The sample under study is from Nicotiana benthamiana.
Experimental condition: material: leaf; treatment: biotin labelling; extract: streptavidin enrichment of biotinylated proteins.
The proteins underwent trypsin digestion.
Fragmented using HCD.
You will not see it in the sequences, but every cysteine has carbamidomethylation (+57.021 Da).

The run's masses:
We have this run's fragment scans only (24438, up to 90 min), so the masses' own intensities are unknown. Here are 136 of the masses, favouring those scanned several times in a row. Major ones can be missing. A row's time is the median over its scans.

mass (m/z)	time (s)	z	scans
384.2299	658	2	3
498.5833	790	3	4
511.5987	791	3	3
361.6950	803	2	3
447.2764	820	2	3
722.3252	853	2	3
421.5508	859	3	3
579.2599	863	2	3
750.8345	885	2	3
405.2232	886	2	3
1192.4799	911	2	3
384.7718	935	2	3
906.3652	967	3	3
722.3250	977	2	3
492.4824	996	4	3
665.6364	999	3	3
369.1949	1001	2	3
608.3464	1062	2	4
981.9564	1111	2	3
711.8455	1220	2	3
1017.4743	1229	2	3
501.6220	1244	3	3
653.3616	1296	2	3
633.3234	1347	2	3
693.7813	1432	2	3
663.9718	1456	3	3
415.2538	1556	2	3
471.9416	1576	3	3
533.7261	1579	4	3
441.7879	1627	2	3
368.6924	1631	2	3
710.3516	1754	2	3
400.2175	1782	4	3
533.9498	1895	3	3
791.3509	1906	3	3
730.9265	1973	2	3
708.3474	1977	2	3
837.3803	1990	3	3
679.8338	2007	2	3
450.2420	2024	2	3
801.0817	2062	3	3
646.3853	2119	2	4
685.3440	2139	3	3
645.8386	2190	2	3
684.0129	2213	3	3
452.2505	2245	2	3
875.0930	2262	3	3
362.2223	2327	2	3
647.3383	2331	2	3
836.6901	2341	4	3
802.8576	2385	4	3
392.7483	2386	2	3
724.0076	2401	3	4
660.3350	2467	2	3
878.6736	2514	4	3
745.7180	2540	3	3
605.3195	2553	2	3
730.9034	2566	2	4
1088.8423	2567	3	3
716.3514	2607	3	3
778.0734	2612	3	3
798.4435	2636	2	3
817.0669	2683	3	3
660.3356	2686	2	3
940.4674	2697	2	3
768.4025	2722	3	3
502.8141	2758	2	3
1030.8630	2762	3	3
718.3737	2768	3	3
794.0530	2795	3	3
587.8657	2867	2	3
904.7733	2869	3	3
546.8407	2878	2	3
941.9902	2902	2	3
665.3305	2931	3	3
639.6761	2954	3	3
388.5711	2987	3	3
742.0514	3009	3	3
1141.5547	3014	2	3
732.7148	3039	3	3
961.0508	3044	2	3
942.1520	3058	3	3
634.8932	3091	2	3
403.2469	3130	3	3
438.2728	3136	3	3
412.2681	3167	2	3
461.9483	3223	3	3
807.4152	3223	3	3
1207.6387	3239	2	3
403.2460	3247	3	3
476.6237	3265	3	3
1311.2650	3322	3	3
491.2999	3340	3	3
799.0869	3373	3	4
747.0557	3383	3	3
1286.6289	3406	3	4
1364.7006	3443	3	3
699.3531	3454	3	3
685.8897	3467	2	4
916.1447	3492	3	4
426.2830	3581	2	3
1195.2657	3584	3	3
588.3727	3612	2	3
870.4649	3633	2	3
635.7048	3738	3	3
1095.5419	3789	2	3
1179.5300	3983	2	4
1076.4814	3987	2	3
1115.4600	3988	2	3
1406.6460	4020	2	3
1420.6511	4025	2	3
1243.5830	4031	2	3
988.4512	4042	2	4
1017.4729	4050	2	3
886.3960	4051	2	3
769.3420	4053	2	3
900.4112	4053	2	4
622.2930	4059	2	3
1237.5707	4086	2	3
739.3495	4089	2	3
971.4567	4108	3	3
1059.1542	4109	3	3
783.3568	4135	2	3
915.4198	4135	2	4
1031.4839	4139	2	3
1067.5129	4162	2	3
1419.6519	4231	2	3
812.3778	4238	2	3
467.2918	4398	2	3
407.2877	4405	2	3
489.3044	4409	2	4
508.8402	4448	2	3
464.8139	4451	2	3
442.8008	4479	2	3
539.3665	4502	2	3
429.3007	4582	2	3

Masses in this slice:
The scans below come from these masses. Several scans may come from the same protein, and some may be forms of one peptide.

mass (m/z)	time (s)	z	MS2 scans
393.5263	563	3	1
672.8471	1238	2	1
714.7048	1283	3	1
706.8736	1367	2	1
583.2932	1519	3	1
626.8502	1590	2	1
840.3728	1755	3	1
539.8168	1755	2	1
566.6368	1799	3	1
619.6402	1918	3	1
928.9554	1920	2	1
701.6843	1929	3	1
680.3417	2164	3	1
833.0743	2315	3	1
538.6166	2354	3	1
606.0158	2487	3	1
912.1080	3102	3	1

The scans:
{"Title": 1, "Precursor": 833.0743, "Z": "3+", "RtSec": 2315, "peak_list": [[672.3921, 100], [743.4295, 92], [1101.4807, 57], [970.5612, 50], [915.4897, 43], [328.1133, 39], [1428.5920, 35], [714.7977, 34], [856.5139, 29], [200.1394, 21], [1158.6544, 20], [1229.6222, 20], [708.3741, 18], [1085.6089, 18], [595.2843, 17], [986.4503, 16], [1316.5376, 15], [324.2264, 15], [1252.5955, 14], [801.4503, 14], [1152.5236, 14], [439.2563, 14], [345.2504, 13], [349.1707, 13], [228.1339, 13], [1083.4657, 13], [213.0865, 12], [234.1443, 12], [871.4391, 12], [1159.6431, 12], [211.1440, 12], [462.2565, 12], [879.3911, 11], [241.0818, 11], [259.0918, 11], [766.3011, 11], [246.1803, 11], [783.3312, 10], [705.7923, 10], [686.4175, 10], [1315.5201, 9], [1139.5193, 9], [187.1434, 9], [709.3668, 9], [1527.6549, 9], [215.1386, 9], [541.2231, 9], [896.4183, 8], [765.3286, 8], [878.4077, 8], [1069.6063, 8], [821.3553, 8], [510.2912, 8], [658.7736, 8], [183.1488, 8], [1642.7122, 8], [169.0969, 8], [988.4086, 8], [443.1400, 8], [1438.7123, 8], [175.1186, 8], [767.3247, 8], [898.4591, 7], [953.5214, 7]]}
Ranked matches:
* IGTDAHLYDDPDDVNIAPLLDSK | 99%
Source protein: AP-3 complex subunit beta (LOC104244813, A0A1U7Y9J7, Nicotiana sylvestris)
Labelled peaks: 672.3921 y_6; 743.4295 y_7; 1101.4807 b_10; 970.5612 y_9; 328.1133 int DDP; 1428.5920 b_13; 714.7977 b_13^2; 856.5139 y_8; 200.1394 int NI-28; 708.3741 b_7; 595.2843 b_6; 986.4503 b_9; 324.2264 int PLL; 439.2563 int PLLD; 349.1707 y_3; 228.1339 int NI; 1083.4657 b_10-18; 213.0865 int DP; 234.1443 y_2; 871.4391 b_8; 211.1440 int PL; 462.2565 y_4; 705.7923 b_13-18^2; 1527.6549 b_14; 541.2231 int PDDVN; 821.3553 b_15^2; 183.1488 int PL-28; 169.0969 int AP; 443.1400 int DDPD; 953.5214 y_9-17

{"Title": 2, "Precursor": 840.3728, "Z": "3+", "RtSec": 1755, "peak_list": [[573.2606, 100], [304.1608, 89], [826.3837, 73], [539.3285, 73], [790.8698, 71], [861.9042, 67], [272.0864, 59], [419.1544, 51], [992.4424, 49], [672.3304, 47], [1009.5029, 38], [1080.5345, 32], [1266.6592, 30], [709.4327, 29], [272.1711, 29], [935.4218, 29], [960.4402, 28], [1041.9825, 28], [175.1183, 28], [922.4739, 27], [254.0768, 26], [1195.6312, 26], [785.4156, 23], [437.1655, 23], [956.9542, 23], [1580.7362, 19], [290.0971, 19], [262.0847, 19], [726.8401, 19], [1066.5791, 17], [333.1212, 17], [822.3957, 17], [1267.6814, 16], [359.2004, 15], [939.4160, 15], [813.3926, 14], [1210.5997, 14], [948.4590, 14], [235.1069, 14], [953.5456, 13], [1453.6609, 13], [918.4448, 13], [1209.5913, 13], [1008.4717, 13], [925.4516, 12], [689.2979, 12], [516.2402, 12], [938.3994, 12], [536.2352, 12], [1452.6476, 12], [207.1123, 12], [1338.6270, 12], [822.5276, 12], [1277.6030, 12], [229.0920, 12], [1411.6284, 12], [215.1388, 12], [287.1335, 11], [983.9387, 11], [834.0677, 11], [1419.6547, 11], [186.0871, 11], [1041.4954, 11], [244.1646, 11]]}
Ranked matches:
* DSSFVNM[Oxidation]AAGANEEASHLVGPDER | 99%
Source protein: CMP-sialic acid transporter 3 isoform X1 (LOC104225497, A0A1U7WMW7, Nicotiana sylvestris)
Labelled peaks: 573.2606 y_5; 304.1608 y_2; 826.3837 y_16^2; 790.8698 y_15^2; 861.9042 y_17^2; 272.0864 b_3-18; 419.1544 b_4-18; 992.4424 y_19^2; 672.3304 y_6; 1009.5029 y_9; 1080.5345 y_10; 935.4218 y_18^2; 960.4402 y_19-64^2; 1041.9825 y_20^2; 175.1183 y_1; 922.4739 y_8; 785.4156 y_7; 437.1655 b_4; 1580.7362 y_15; 290.0971 b_3; 262.0847 int NM[Oxidation]; 726.8401 y_13^2; 333.1212 int NM[Oxidation]A; 1210.5997 y_11 M+1; 235.1069 int SF; 1209.5913 y_11; 516.2402 y_4; 536.2352 b_5; 207.1123 int SF-28; 1338.6270 y_12; 287.1335 y_5^2; 983.9387 y_19-17^2
Further peaks fit a co-eluting peptide: ANTQAEDELGLPAVPR, charge 2, m/z 840.93; its peaks: 186.0871 b_2; 272.1711 y_2; 539.3285 y_5; 709.4327 y_7; 1195.6312 y_11; 1266.6592 y_12

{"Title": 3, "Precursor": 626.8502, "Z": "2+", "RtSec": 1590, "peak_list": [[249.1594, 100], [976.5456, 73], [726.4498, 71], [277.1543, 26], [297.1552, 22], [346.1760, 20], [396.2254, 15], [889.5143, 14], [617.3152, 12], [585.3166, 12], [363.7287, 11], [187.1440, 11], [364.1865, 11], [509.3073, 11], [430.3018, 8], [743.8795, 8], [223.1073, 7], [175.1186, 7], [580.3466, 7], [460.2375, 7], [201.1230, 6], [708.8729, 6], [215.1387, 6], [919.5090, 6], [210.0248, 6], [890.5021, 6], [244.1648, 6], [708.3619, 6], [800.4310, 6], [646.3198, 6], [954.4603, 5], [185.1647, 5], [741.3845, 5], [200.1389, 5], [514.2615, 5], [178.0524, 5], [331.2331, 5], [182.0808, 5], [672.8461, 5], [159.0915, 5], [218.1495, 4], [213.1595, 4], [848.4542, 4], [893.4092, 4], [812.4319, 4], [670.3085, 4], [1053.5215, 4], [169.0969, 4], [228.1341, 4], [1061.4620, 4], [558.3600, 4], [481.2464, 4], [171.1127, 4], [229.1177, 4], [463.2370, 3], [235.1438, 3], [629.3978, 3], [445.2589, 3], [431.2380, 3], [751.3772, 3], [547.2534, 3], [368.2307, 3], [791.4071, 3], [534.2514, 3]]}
Ranked matches:
* YISYPAQVLAK | 99%
Source protein: UDP-galactose/UDP-glucose transporter 3 (LOC104237288, A0A1U7XFQ5, Nicotiana sylvestris)
Labelled peaks: 249.1594 a_2; 976.5456 y_9; 726.4498 y_7; 277.1543 b_2; 297.1552 int PAQ; 346.1760 b_3-18; 396.2254 int PAQV; 889.5143 y_8; 363.7287 y_7^2; 364.1865 b_3; 509.3073 int PAQVL; 430.3018 y_4; 580.3466 int PAQVLA; 201.1230 y_2-17; 185.1647 int VL-28; 200.1389 y_2-18; 331.2331 y_3; 218.1495 y_2; 213.1595 int VL; 169.0969 int PA; 228.1341 int QV; 558.3600 y_5; 629.3978 y_6; 445.2589 y_8^2

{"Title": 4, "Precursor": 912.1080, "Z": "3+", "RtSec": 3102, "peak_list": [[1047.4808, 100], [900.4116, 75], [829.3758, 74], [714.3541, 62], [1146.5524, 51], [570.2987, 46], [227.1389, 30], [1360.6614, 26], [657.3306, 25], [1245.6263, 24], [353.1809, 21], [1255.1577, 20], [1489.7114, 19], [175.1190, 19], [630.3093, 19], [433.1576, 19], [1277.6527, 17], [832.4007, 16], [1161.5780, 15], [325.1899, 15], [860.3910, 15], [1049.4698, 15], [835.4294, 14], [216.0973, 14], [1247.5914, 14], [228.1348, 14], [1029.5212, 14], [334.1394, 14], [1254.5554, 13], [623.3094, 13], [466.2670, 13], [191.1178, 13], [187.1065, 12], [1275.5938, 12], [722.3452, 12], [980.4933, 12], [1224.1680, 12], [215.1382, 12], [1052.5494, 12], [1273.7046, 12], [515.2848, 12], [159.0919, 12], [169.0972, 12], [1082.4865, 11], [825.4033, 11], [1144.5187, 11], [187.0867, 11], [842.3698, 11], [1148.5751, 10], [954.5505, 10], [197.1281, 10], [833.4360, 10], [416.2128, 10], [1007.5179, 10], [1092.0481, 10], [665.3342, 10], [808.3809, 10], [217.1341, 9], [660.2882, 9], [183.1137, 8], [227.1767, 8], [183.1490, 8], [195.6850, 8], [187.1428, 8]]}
Ranked matches:
* STDELNSLSSQLVDVVFADGSPSGGPR | 99%
Source protein: Serpin-ZX (LOC104226800, A0A1U7WR73, Nicotiana sylvestris)
Labelled peaks: 1047.4808 y_11; 900.4116 y_10; 829.3758 y_9; 714.3541 y_8; 1146.5524 y_12; 570.2987 y_6; 1360.6614 y_14; 657.3306 y_7; 1245.6263 y_13; 1489.7114 b_14; 175.1190 y_1; 433.1576 b_4; 832.4007 a_8; 860.3910 b_8; 216.0973 int SQ; 228.1348 int LN; 1029.5212 y_21-17^2; 334.1394 int FAD; 623.3094 y_13^2; 1275.5938 b_12; 1144.5187 b_11-18; 416.2128 int LSSQ; 660.2882 b_6

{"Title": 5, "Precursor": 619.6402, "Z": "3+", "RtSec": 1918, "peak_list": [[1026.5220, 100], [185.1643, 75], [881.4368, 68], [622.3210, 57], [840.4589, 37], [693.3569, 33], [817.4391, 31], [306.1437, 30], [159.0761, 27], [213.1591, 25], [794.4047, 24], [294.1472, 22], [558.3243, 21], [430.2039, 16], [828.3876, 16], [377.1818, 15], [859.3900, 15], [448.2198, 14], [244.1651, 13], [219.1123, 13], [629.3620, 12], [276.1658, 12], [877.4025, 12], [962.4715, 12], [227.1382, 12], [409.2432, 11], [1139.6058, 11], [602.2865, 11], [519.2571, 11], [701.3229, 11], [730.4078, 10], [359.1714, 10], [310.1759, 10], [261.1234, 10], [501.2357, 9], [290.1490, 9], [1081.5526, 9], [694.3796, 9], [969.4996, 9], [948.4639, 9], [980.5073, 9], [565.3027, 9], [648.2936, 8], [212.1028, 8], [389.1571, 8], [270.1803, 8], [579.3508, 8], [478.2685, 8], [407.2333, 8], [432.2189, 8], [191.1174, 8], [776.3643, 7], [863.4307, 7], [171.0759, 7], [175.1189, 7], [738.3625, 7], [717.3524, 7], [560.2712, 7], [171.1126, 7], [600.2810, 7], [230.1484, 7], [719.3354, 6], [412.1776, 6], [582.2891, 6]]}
Ranked matches:
* SAFAAAEQTVSTAGSAIM[Oxidation]K | 99%
Source protein: Binding partner of ACD11 1 (LOC107822317, A0A1S4CT85, Nicotiana tabacum)
Labelled peaks: 881.4368 y_9; 622.3210 y_6; 693.3569 y_7; 817.4391 y_9-64; 306.1437 b_3; 159.0761 b_2; 794.4047 y_8; 294.1472 y_2; 558.3243 y_6-64; 430.2039 b_5-18; 377.1818 b_4; 859.3900 b_9-18; 448.2198 b_5; 219.1123 int AF; 629.3620 y_7-64; 877.4025 b_9; 519.2571 b_6; 730.4078 y_8-64; 359.1714 b_4-18; 290.1490 int AFA; 1081.5526 y_11; 980.5073 y_10; 565.3027 y_5; 648.2936 b_7; 478.2685 y_4; 407.2333 y_3; 432.2189 y_9-18^2; 191.1174 int AF-28; 863.4307 y_9-18; 230.1484 y_2-64
Further peaks fit a co-eluting peptide: VLGEGGFGIVYK, charge 2, m/z 619.84; its peaks: 213.1591 b_2; 270.1803 b_3; 310.1759 y_2; 409.2432 y_3; 579.3508 y_5; 717.3524 b_8; 840.4589 y_8; 969.4996 y_9; 1026.5220 y_10; 1139.6058 y_11

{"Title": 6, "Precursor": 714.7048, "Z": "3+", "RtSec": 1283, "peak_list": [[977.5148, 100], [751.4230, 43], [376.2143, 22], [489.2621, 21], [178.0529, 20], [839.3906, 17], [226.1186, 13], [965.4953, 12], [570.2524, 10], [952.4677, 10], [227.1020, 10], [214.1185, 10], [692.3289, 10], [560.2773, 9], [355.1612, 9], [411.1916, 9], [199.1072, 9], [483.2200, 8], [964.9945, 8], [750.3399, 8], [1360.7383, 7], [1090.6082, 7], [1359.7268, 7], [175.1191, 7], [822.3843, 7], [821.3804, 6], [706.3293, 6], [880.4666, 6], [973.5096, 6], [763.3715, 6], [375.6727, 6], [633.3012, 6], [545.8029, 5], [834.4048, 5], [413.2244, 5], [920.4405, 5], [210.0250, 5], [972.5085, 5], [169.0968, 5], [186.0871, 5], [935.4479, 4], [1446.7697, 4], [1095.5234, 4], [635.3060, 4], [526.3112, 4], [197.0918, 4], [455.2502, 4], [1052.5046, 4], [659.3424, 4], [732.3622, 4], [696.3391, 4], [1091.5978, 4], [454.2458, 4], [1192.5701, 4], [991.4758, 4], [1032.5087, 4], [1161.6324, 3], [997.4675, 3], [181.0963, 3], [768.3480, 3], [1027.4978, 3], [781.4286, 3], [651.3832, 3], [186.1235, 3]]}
Ranked matches:
* VNPQEQSPTALPEPQIHTR | 99%
Source protein: Probable receptor-like protein kinase At3g55450 (LOC104219245, A0A1U7W1R1, Nicotiana sylvestris)
Labelled peaks: 977.5148 y_8; 751.4230 y_6; 376.2143 y_6^2; 489.2621 y_8^2; 226.1186 int PQ; 965.4953 y_17^2 M+1; 570.2524 int PQEQS; 227.1020 int PE; 214.1185 b_2; 355.1612 int PQE; 199.1072 int PT; 483.2200 int PQEQ; 964.9945 y_17^2; 1360.7383 y_12 M+1; 1090.6082 y_9; 1359.7268 y_12; 175.1191 y_1; 880.4666 y_7; 545.8029 y_9^2; 413.2244 y_3; 1446.7697 y_13; 526.3112 y_4; 197.0918 b_2-17; 1052.5046 b_10; 696.3391 b_6; 1161.6324 y_10; 181.0963 int PT-18; 186.1235 a_2

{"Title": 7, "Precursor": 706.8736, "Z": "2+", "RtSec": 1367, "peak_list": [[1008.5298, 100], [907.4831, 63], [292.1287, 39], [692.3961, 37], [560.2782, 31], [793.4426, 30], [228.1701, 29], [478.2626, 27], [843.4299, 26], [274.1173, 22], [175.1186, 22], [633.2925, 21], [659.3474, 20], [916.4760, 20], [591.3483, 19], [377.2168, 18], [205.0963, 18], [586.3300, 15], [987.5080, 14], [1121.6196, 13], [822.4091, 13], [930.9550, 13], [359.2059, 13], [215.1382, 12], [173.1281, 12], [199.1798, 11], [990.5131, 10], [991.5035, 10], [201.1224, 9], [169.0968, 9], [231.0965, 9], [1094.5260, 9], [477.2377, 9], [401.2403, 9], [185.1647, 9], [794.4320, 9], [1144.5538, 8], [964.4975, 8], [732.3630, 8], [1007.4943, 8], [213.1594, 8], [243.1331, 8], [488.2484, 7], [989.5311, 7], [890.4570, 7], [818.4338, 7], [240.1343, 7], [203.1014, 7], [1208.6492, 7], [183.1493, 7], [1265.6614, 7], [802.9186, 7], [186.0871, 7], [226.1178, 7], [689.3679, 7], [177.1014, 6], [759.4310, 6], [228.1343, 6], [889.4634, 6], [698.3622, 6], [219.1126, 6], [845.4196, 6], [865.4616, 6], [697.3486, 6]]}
Ranked matches:
* FGSLTNTTITTTR | 99%
Source protein: UDP-galactose/UDP-glucose transporter 3 (LOC104237288, A0A1U7XFQ5, Nicotiana sylvestris)
Labelled peaks: 1008.5298 y_9; 907.4831 y_8; 292.1287 b_3; 692.3961 y_6; 793.4426 y_7; 478.2626 y_4; 274.1173 b_3-18; 175.1186 y_1; 591.3483 y_5; 377.2168 y_3; 205.0963 b_2; 1121.6196 y_10; 822.4091 b_8; 359.2059 y_3-18; 215.1382 int LT; 173.1281 int SL-28; 990.5131 y_9-18; 991.5035 y_9-17; 201.1224 int SL; 488.2484 b_5-18; 890.4570 y_8-17; 203.1014 int TT; 1208.6492 y_11; 1265.6614 y_12; 177.1014 a_2; 889.4634 y_8-18; 698.3622 prec-17^2

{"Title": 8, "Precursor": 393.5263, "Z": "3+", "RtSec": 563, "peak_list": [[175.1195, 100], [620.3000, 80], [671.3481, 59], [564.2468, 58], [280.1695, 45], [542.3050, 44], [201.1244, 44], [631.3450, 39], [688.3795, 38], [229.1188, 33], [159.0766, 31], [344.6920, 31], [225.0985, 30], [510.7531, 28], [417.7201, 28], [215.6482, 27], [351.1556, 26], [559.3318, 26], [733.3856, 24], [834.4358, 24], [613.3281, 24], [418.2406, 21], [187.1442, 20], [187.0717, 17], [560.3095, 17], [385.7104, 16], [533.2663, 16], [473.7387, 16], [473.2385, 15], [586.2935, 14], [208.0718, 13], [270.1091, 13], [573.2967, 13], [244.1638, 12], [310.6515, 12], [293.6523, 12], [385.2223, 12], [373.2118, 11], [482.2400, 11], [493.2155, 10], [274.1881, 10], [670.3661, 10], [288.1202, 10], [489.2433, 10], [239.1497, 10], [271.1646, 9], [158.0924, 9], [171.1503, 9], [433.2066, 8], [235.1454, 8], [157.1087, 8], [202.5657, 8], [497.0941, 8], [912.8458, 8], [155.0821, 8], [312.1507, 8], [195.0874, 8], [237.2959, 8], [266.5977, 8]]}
Ranked matches:
* GTGETISDKDR | 99%
Source protein: MIP1.1a (MIP1, U5HUF9, Nicotiana benthamiana)
Labelled peaks: 175.1195 y_1; 620.3000 y_5; 159.0766 b_2; 510.7531 y_9^2; 417.7201 y_7^2; 733.3856 y_6; 834.4358 y_7; 418.2406 y_3; 533.2663 y_4; 473.7387 y_8-18^2 M+1; 473.2385 y_8-18^2; 270.1091 int TGE-18; 310.6515 y_5^2; 482.2400 y_8^2; 288.1202 int TGE; 158.0924 y_1-17; 157.1087 y_1-18

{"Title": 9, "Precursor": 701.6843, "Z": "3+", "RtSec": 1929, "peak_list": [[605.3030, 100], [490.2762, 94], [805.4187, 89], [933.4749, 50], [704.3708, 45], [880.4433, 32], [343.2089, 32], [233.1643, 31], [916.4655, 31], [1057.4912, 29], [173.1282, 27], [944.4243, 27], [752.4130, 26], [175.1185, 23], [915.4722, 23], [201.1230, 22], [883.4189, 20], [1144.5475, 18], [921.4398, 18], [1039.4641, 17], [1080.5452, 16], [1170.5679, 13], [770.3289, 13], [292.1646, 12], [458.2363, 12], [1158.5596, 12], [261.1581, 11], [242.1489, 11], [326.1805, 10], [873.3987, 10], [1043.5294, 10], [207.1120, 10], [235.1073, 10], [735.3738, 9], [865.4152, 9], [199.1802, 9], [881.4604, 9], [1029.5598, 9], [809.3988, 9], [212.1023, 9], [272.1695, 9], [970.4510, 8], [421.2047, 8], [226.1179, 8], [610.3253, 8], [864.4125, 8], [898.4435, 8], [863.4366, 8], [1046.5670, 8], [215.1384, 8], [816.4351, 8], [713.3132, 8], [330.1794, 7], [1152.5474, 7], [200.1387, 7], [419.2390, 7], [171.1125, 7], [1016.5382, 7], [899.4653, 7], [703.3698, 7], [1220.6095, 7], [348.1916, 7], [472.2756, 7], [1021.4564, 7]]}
Ranked matches:
* YKEYEGISSLQTVDFPAR | 99%
Source protein: Acetyl-CoA carboxylase 1-like isoform X1 (LOC107819389, A0AC58SQC3, Nicotiana tabacum)
Labelled peaks: 605.3030 y_5; 490.2762 y_4; 805.4187 y_7; 933.4749 y_8; 704.3708 y_6; 343.2089 y_3; 1057.4912 b_9; 173.1282 int IS-28; 175.1185 y_1; 915.4722 y_8-18; 201.1230 int IS; 883.4189 b_7; 1039.4641 b_9-18; 1170.5679 b_10; 770.3289 b_6; 292.1646 b_2; 458.2363 y_8-18^2; 242.1489 int LQ; 326.1805 y_3-17; 865.4152 b_7-18; 970.4510 b_8; 421.2047 b_3; 1046.5670 y_9; 713.3132 b_5; 1152.5474 b_10-18; 171.1125 int GI
Further peaks fit a co-eluting peptide: GSVDYQGYIFPR, charge 2, m/z 701.34; its peaks: 272.1695 y_2; 419.2390 y_3; 752.4130 y_6; 1043.5294 y_8; 1158.5596 y_9

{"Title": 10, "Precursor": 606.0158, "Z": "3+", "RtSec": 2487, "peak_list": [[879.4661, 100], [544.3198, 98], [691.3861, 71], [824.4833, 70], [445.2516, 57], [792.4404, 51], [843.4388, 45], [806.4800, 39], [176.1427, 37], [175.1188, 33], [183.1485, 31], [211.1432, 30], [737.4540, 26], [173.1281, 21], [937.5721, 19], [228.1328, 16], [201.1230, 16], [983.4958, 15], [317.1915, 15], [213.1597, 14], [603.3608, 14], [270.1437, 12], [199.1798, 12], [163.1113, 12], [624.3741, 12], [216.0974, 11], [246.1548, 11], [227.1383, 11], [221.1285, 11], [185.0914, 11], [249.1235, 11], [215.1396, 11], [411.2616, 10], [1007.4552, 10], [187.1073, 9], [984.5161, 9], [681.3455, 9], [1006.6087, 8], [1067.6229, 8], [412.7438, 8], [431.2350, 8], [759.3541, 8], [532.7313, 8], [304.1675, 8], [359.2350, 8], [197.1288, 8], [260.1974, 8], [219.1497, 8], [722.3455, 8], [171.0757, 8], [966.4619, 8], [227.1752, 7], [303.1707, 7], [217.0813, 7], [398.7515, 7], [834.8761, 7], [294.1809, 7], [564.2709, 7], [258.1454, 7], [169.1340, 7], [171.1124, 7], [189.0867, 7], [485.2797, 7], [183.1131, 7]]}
Ranked matches:
* VGEKPLLSISTFVQAAR | 99%
Source protein: CMP-sialic acid transporter 3 isoform X1 (LOC104225497, A0A1U7WMW7, Nicotiana sylvestris)
Labelled peaks: 879.4661 y_8; 544.3198 y_5; 691.3861 y_6; 824.4833 b_8; 445.2516 y_4; 792.4404 y_7; 806.4800 b_8-18; 175.1188 y_1; 183.1485 int PL-28; 211.1432 int PL; 737.4540 b_7; 173.1281 int LS-28; 937.5721 b_9; 228.1328 int VQ; 201.1230 int LS; 317.1915 y_3; 199.1798 int LL-28; 624.3741 b_6; 246.1548 y_2; 221.1285 int TF-28; 249.1235 int TF; 411.2616 int PLLS; 412.7438 b_8^2; 431.2350 y_8-18^2; 171.0757 int ST-18; 227.1752 int LL; 258.1454 a_3; 189.0867 int ST; 183.1131 int LS-18

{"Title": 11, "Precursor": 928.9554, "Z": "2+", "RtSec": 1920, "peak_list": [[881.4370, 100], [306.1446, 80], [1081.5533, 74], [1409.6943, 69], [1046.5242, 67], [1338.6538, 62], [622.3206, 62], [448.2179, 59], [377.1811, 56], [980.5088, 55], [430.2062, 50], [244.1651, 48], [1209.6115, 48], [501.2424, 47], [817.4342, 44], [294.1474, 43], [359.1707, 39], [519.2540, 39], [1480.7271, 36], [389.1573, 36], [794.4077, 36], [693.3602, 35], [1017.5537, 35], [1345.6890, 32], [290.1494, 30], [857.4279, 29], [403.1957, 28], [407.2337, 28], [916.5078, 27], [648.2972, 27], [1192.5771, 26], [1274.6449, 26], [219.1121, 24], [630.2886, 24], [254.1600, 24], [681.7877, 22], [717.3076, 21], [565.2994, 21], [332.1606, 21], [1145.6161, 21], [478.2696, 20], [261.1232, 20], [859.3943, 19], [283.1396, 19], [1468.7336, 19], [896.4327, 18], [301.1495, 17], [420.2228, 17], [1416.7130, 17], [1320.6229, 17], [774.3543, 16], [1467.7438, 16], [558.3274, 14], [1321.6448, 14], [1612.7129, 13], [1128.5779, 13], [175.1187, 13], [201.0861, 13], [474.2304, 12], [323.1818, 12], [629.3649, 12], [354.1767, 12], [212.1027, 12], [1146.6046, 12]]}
The same neutral mass as scan 5, at another charge and at about the same time. Recurring here: scan 5's y_4, y_5, y_6, y_7, y_8, y_9, y_10 and y_11.
Ranked matches:
* SAFAAAEQTVSTAGSAIM[Oxidation]K | 99%
Source protein: Binding partner of ACD11 1 (LOC107822317, A0A1S4CT85, Nicotiana tabacum)
Labelled peaks: 881.4370 y_9; 306.1446 b_3; 1081.5533 y_11; 1409.6943 y_14; 1338.6538 y_13; 622.3206 y_6; 448.2179 b_5; 377.1811 b_4; 980.5088 y_10; 430.2062 b_5-18; 1209.6115 y_12; 501.2424 b_6-18; 817.4342 y_9-64; 294.1474 y_2; 359.1707 b_4-18; 519.2540 b_6; 1480.7271 y_15; 794.4077 y_8; 693.3602 y_7; 1017.5537 y_11-64; 1345.6890 y_14-64; 290.1494 int AFA; 407.2337 y_3; 916.5078 y_10-64; 648.2972 b_7; 1192.5771 y_12-17; 219.1121 int AF; 630.2886 b_7-18; 565.2994 y_5; 332.1606 int AIM[Oxidation]; 1145.6161 y_12-64; 478.2696 y_4; 859.3943 b_9-18; 420.2228 a_5; 558.3274 y_6-64; 201.0861 int AE; 629.3649 y_7-64

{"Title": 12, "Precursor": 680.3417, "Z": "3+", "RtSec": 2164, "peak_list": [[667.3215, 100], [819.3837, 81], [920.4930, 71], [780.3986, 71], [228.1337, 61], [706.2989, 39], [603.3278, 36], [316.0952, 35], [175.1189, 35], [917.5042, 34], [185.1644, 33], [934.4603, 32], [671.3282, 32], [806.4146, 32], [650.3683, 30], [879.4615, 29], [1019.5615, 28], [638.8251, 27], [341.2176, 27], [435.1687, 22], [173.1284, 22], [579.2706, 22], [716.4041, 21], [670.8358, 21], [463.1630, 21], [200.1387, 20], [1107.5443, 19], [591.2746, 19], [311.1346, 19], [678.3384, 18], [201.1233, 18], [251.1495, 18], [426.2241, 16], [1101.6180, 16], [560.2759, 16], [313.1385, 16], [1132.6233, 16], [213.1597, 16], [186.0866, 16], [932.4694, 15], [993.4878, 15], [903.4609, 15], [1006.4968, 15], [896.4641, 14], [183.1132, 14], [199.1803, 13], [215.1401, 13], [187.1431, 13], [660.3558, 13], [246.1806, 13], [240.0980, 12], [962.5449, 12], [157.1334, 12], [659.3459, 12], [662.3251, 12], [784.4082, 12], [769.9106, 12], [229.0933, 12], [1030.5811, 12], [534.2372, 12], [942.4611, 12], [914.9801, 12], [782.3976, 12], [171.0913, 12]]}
Ranked matches:
* LHLSDDVVNNIIDEDTAR | 99%
Source protein: Retrovirus-related Pol polyprotein from transposon TNT 1-94 (P10978, Nicotiana tabacum)
Labelled peaks: 819.3837 y_7; 780.3986 b_7; 706.2989 y_6; 175.1189 y_1; 671.3282 y_12-17^2; 879.4615 b_8; 341.2176 int NII; 670.8358 y_12-18^2; 1107.5443 b_10; 591.2746 y_5; 251.1495 b_2; 932.4694 y_8; 993.4878 b_9

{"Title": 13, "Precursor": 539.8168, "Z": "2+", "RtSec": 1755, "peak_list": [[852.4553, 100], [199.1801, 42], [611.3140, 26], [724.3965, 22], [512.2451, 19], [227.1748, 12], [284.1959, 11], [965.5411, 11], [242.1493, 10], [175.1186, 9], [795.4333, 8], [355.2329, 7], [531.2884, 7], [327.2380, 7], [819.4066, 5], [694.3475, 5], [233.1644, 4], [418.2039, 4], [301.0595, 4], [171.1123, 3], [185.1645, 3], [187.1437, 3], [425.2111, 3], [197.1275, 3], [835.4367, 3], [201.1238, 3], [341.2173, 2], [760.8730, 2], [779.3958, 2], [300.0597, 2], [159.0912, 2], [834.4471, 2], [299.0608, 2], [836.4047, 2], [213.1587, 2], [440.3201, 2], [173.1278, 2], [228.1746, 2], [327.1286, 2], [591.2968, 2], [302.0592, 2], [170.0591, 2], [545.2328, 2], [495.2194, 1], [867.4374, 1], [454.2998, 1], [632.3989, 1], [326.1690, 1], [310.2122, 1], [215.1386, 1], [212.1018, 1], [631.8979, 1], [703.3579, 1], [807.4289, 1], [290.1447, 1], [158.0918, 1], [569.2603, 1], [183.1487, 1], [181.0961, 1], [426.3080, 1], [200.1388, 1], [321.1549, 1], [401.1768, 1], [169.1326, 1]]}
Ranked matches:
* LLGALVSSYR | 75%
* another sequence or form | 25%
Labelled peaks: 852.4553 y_8; 199.1801 a_2; 611.3140 y_5; 724.3965 y_6; 512.2451 y_4; 227.1748 b_2; 284.1959 b_3; 965.5411 y_9; 242.1493 int LGA; 175.1186 y_1; 795.4333 y_7; 355.2329 b_4; 327.2380 a_4; 171.1123 int LG; 185.1645 int LV-28; 425.2111 y_3; 835.4367 y_8-17; 341.2173 int GALV; 834.4471 y_8-18; 213.1587 int LV; 495.2194 y_4-17; 158.0918 y_1-17; 321.1549 y_2-17

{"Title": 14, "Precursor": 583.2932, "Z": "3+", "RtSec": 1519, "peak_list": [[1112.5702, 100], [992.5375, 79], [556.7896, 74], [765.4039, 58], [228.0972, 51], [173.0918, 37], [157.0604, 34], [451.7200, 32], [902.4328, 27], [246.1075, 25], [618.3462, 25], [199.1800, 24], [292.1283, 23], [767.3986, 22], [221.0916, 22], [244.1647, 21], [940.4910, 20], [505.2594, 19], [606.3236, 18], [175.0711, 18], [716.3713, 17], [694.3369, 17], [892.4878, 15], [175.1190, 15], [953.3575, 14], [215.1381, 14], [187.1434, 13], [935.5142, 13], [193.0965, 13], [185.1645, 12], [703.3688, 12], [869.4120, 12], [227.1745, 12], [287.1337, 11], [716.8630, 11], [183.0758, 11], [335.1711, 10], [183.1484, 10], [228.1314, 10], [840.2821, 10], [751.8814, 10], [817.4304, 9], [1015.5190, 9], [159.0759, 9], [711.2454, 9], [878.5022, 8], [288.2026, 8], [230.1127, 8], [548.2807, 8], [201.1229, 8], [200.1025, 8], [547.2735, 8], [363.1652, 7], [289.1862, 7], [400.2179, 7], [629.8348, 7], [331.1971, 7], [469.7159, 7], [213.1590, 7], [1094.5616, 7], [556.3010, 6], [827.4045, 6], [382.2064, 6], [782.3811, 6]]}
Ranked matches:
* SSAAGYVPIHAFSESPK | 99%
Source protein: Binding partner of ACD11 1 (LOC107822317, A0A1S4CT85, Nicotiana tabacum)
Labelled peaks: 1112.5702 y_10; 556.7896 y_10^2; 228.0972 b_3-18; 157.0604 b_2-18; 451.7200 y_8^2; 902.4328 y_8; 246.1075 b_3; 292.1283 int AGY; 221.0916 int GY; 244.1647 y_2; 606.3236 y_11^2; 175.0711 b_2; 716.3713 y_13^2; 694.3369 y_6; 193.0965 int GY-28; 287.1337 int SAAG; 751.8814 y_14^2; 1015.5190 y_9; 159.0759 int SA; 230.1127 int SAA; 548.2807 y_10-17^2; 200.1025 int AAG; 547.2735 y_5; 363.1652 int AAGY; 331.1971 y_3; 1094.5616 y_10-18

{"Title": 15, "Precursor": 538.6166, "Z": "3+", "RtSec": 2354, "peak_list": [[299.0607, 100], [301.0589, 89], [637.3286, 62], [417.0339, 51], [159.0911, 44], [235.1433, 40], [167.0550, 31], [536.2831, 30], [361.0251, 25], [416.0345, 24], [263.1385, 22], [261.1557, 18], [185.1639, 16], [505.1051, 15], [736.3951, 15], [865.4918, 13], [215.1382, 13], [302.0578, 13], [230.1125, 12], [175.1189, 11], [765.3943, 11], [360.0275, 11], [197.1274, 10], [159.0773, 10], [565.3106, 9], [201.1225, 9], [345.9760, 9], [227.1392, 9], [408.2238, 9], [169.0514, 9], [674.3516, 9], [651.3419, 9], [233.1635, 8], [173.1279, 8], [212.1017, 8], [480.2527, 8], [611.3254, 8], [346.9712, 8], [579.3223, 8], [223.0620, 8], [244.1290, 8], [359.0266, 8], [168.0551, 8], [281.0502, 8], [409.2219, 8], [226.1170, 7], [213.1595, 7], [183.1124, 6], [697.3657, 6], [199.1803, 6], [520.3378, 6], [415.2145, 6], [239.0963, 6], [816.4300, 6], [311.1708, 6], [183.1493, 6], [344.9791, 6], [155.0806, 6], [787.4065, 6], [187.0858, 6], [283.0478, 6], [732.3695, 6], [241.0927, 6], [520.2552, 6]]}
Ranked matches:
* YVLTGASWVTGAFNK | 90%
Source protein: Binding partner of ACD11 1 (LOC107822317, A0A1S4CT85, Nicotiana tabacum)
Labelled peaks: 637.3286 y_6; 159.0911 Imm-W; 235.1433 a_2; 536.2831 y_5; 263.1385 b_2; 261.1557 y_2; 736.3951 y_7; 230.1125 int TGA; 408.2238 y_3; 674.3516 b_7-18; 212.1017 int TGA-18; 244.1290 y_2-17

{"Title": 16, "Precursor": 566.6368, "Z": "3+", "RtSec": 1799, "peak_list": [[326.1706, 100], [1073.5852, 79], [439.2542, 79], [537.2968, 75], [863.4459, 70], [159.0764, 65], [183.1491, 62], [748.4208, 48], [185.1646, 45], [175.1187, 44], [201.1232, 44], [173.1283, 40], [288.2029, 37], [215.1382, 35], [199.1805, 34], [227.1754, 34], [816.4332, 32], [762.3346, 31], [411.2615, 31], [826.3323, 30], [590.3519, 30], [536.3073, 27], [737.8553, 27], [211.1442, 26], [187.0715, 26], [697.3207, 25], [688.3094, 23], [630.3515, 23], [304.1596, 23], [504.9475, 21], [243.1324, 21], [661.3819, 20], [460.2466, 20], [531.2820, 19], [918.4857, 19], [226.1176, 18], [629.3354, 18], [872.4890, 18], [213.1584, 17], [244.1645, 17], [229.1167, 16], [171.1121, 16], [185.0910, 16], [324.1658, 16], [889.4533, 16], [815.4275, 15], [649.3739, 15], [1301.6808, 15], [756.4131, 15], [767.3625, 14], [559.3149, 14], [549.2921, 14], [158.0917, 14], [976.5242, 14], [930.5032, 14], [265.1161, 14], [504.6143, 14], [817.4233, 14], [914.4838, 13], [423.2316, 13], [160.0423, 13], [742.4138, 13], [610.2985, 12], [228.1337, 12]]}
Ranked matches:
* DAPIDIPLDSASDLKK | 99%
Source protein: Secretory carrier-associated membrane protein (LOC107812801, A0A1S4BX28, Nicotiana tabacum)
Labelled peaks: 326.1706 int PID; 1073.5852 y_10; 439.2542 int PIDI; 537.2968 y_10^2; 863.4459 y_8; 159.0764 a_2; 748.4208 y_7; 590.3519 y_5; 536.3073 int PIDIP; 187.0715 b_2; 504.9475 y_14^3 M+1; 661.3819 y_6; 1301.6808 y_12; 756.4131 y_14^2; 976.5242 y_9; 504.6143 y_14^3

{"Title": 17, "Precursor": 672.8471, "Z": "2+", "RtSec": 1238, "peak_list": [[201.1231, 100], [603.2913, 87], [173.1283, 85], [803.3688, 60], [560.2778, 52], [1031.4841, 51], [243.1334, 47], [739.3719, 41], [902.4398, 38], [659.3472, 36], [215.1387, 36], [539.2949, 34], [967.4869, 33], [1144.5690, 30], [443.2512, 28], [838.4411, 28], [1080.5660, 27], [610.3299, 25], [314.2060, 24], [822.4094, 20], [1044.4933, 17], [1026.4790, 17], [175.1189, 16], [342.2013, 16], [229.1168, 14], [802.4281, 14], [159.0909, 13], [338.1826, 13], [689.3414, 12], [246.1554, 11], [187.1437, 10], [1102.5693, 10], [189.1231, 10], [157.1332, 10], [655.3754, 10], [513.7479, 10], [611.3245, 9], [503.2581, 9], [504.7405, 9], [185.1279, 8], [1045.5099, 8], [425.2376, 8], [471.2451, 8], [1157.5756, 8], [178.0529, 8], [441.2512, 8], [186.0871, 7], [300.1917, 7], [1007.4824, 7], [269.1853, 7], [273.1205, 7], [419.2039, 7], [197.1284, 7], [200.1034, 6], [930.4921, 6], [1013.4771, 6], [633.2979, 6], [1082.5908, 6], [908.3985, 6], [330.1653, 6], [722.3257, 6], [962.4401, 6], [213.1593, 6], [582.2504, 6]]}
Ranked matches:
* TVIEVEAPSPM[Oxidation]R | 99%
Source protein: Uncharacterized protein LOC104213343 isoform X1 (LOC104213343, A0A1U7V416, Nicotiana sylvestris)
Labelled peaks: 201.1231 b_2; 603.2913 y_5; 173.1283 a_2; 803.3688 y_7; 1031.4841 y_9; 243.1334 int IE; 739.3719 y_7-64; 902.4398 y_8; 215.1387 int IE-28; 539.2949 y_5-64; 967.4869 y_9-64; 1144.5690 y_10; 443.2512 b_4; 838.4411 y_8-64; 1080.5660 y_10-64; 610.3299 y_6-64; 314.2060 b_3; 175.1189 y_1; 342.2013 int VIE; 229.1168 int EV; 425.2376 b_4-18; 471.2451 int IEVE; 419.2039 y_3; 1013.4771 y_9-18; 213.1593 int VI

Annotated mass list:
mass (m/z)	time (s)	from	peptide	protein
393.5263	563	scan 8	GTGETISDKDR	MIP1
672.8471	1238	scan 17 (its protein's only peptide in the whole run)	TVIEVEAPSPM[Oxidation]R	Uncharacterized protein LOC104213343 isoform X1 (A0A1U7V416) (rests on one peptide)
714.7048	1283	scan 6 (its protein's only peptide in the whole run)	VNPQEQSPTALPEPQIHTR	Probable receptor-like protein kinase At3g55450 (A0A1U7W1R1) (rests on one peptide)
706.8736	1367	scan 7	FGSLTNTTITTTR	UDP-galactose/UDP-glucose transporter 3 (A0A1U7XFQ5)
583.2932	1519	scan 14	SSAAGYVPIHAFSESPK	Binding partner of ACD11 1 (A0A1S4CT85)
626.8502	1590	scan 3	YISYPAQVLAK	UDP-galactose/UDP-glucose transporter 3 (A0A1U7XFQ5)
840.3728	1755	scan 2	DSSFVNM[Oxidation]AAGANEEASHLVGPDER	CMP-sialic acid transporter 3 isoform X1 (A0A1U7WMW7)
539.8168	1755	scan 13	LLGALVSSYR (uncertain)	-
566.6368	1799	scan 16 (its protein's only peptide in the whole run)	DAPIDIPLDSASDLKK	Secretory carrier-associated membrane protein (A0A1S4BX28) (rests on one peptide)
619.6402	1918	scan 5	SAFAAAEQTVSTAGSAIM[Oxidation]K	Binding partner of ACD11 1 (A0A1S4CT85)
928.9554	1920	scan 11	SAFAAAEQTVSTAGSAIM[Oxidation]K	Binding partner of ACD11 1 (A0A1S4CT85)
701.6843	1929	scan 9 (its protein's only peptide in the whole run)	YKEYEGISSLQTVDFPAR	Acetyl-CoA carboxylase 1-like isoform X1 (A0AC58SQC3) (rests on one peptide)
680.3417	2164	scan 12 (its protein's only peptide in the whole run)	LHLSDDVVNNIIDEDTAR	Retrovirus-related Pol polyprotein from transposon TNT 1-94 (P10978) (rests on one peptide)
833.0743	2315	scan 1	IGTDAHLYDDPDDVNIAPLLDSK	AP-3 complex subunit beta (A0A1U7Y9J7)
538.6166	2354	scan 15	YVLTGASWVTGAFNK	Binding partner of ACD11 1 (A0A1S4CT85)
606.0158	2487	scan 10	VGEKPLLSISTFVQAAR	CMP-sialic acid transporter 3 isoform X1 (A0A1U7WMW7)
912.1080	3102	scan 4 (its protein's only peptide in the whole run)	STDELNSLSSQLVDVVFADGSPSGGPR	Serpin-ZX (A0A1U7WR73) (rests on one peptide)

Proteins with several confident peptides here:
- Scans 2 and 10: 2 peptides of CMP-sialic acid transporter 3 isoform X1 (LOC104225497, A0A1U7WMW7, Nicotiana sylvestris). These scans cover residues 101-117 and 376-399 of its 405 residues.
- Scans 3 and 7: 2 peptides of UDP-galactose/UDP-glucose transporter 3 (LOC104237288, A0A1U7XFQ5, Nicotiana sylvestris). These scans cover residues 105-115 and 268-280 of its 332 residues.
- Scans 5, 11, 14 and 15: 3 peptides of Binding partner of ACD11 1 (LOC107822317, A0A1S4CT85, Nicotiana tabacum). These scans cover residues 185-203, 206-220 and 244-260 of its 278 residues.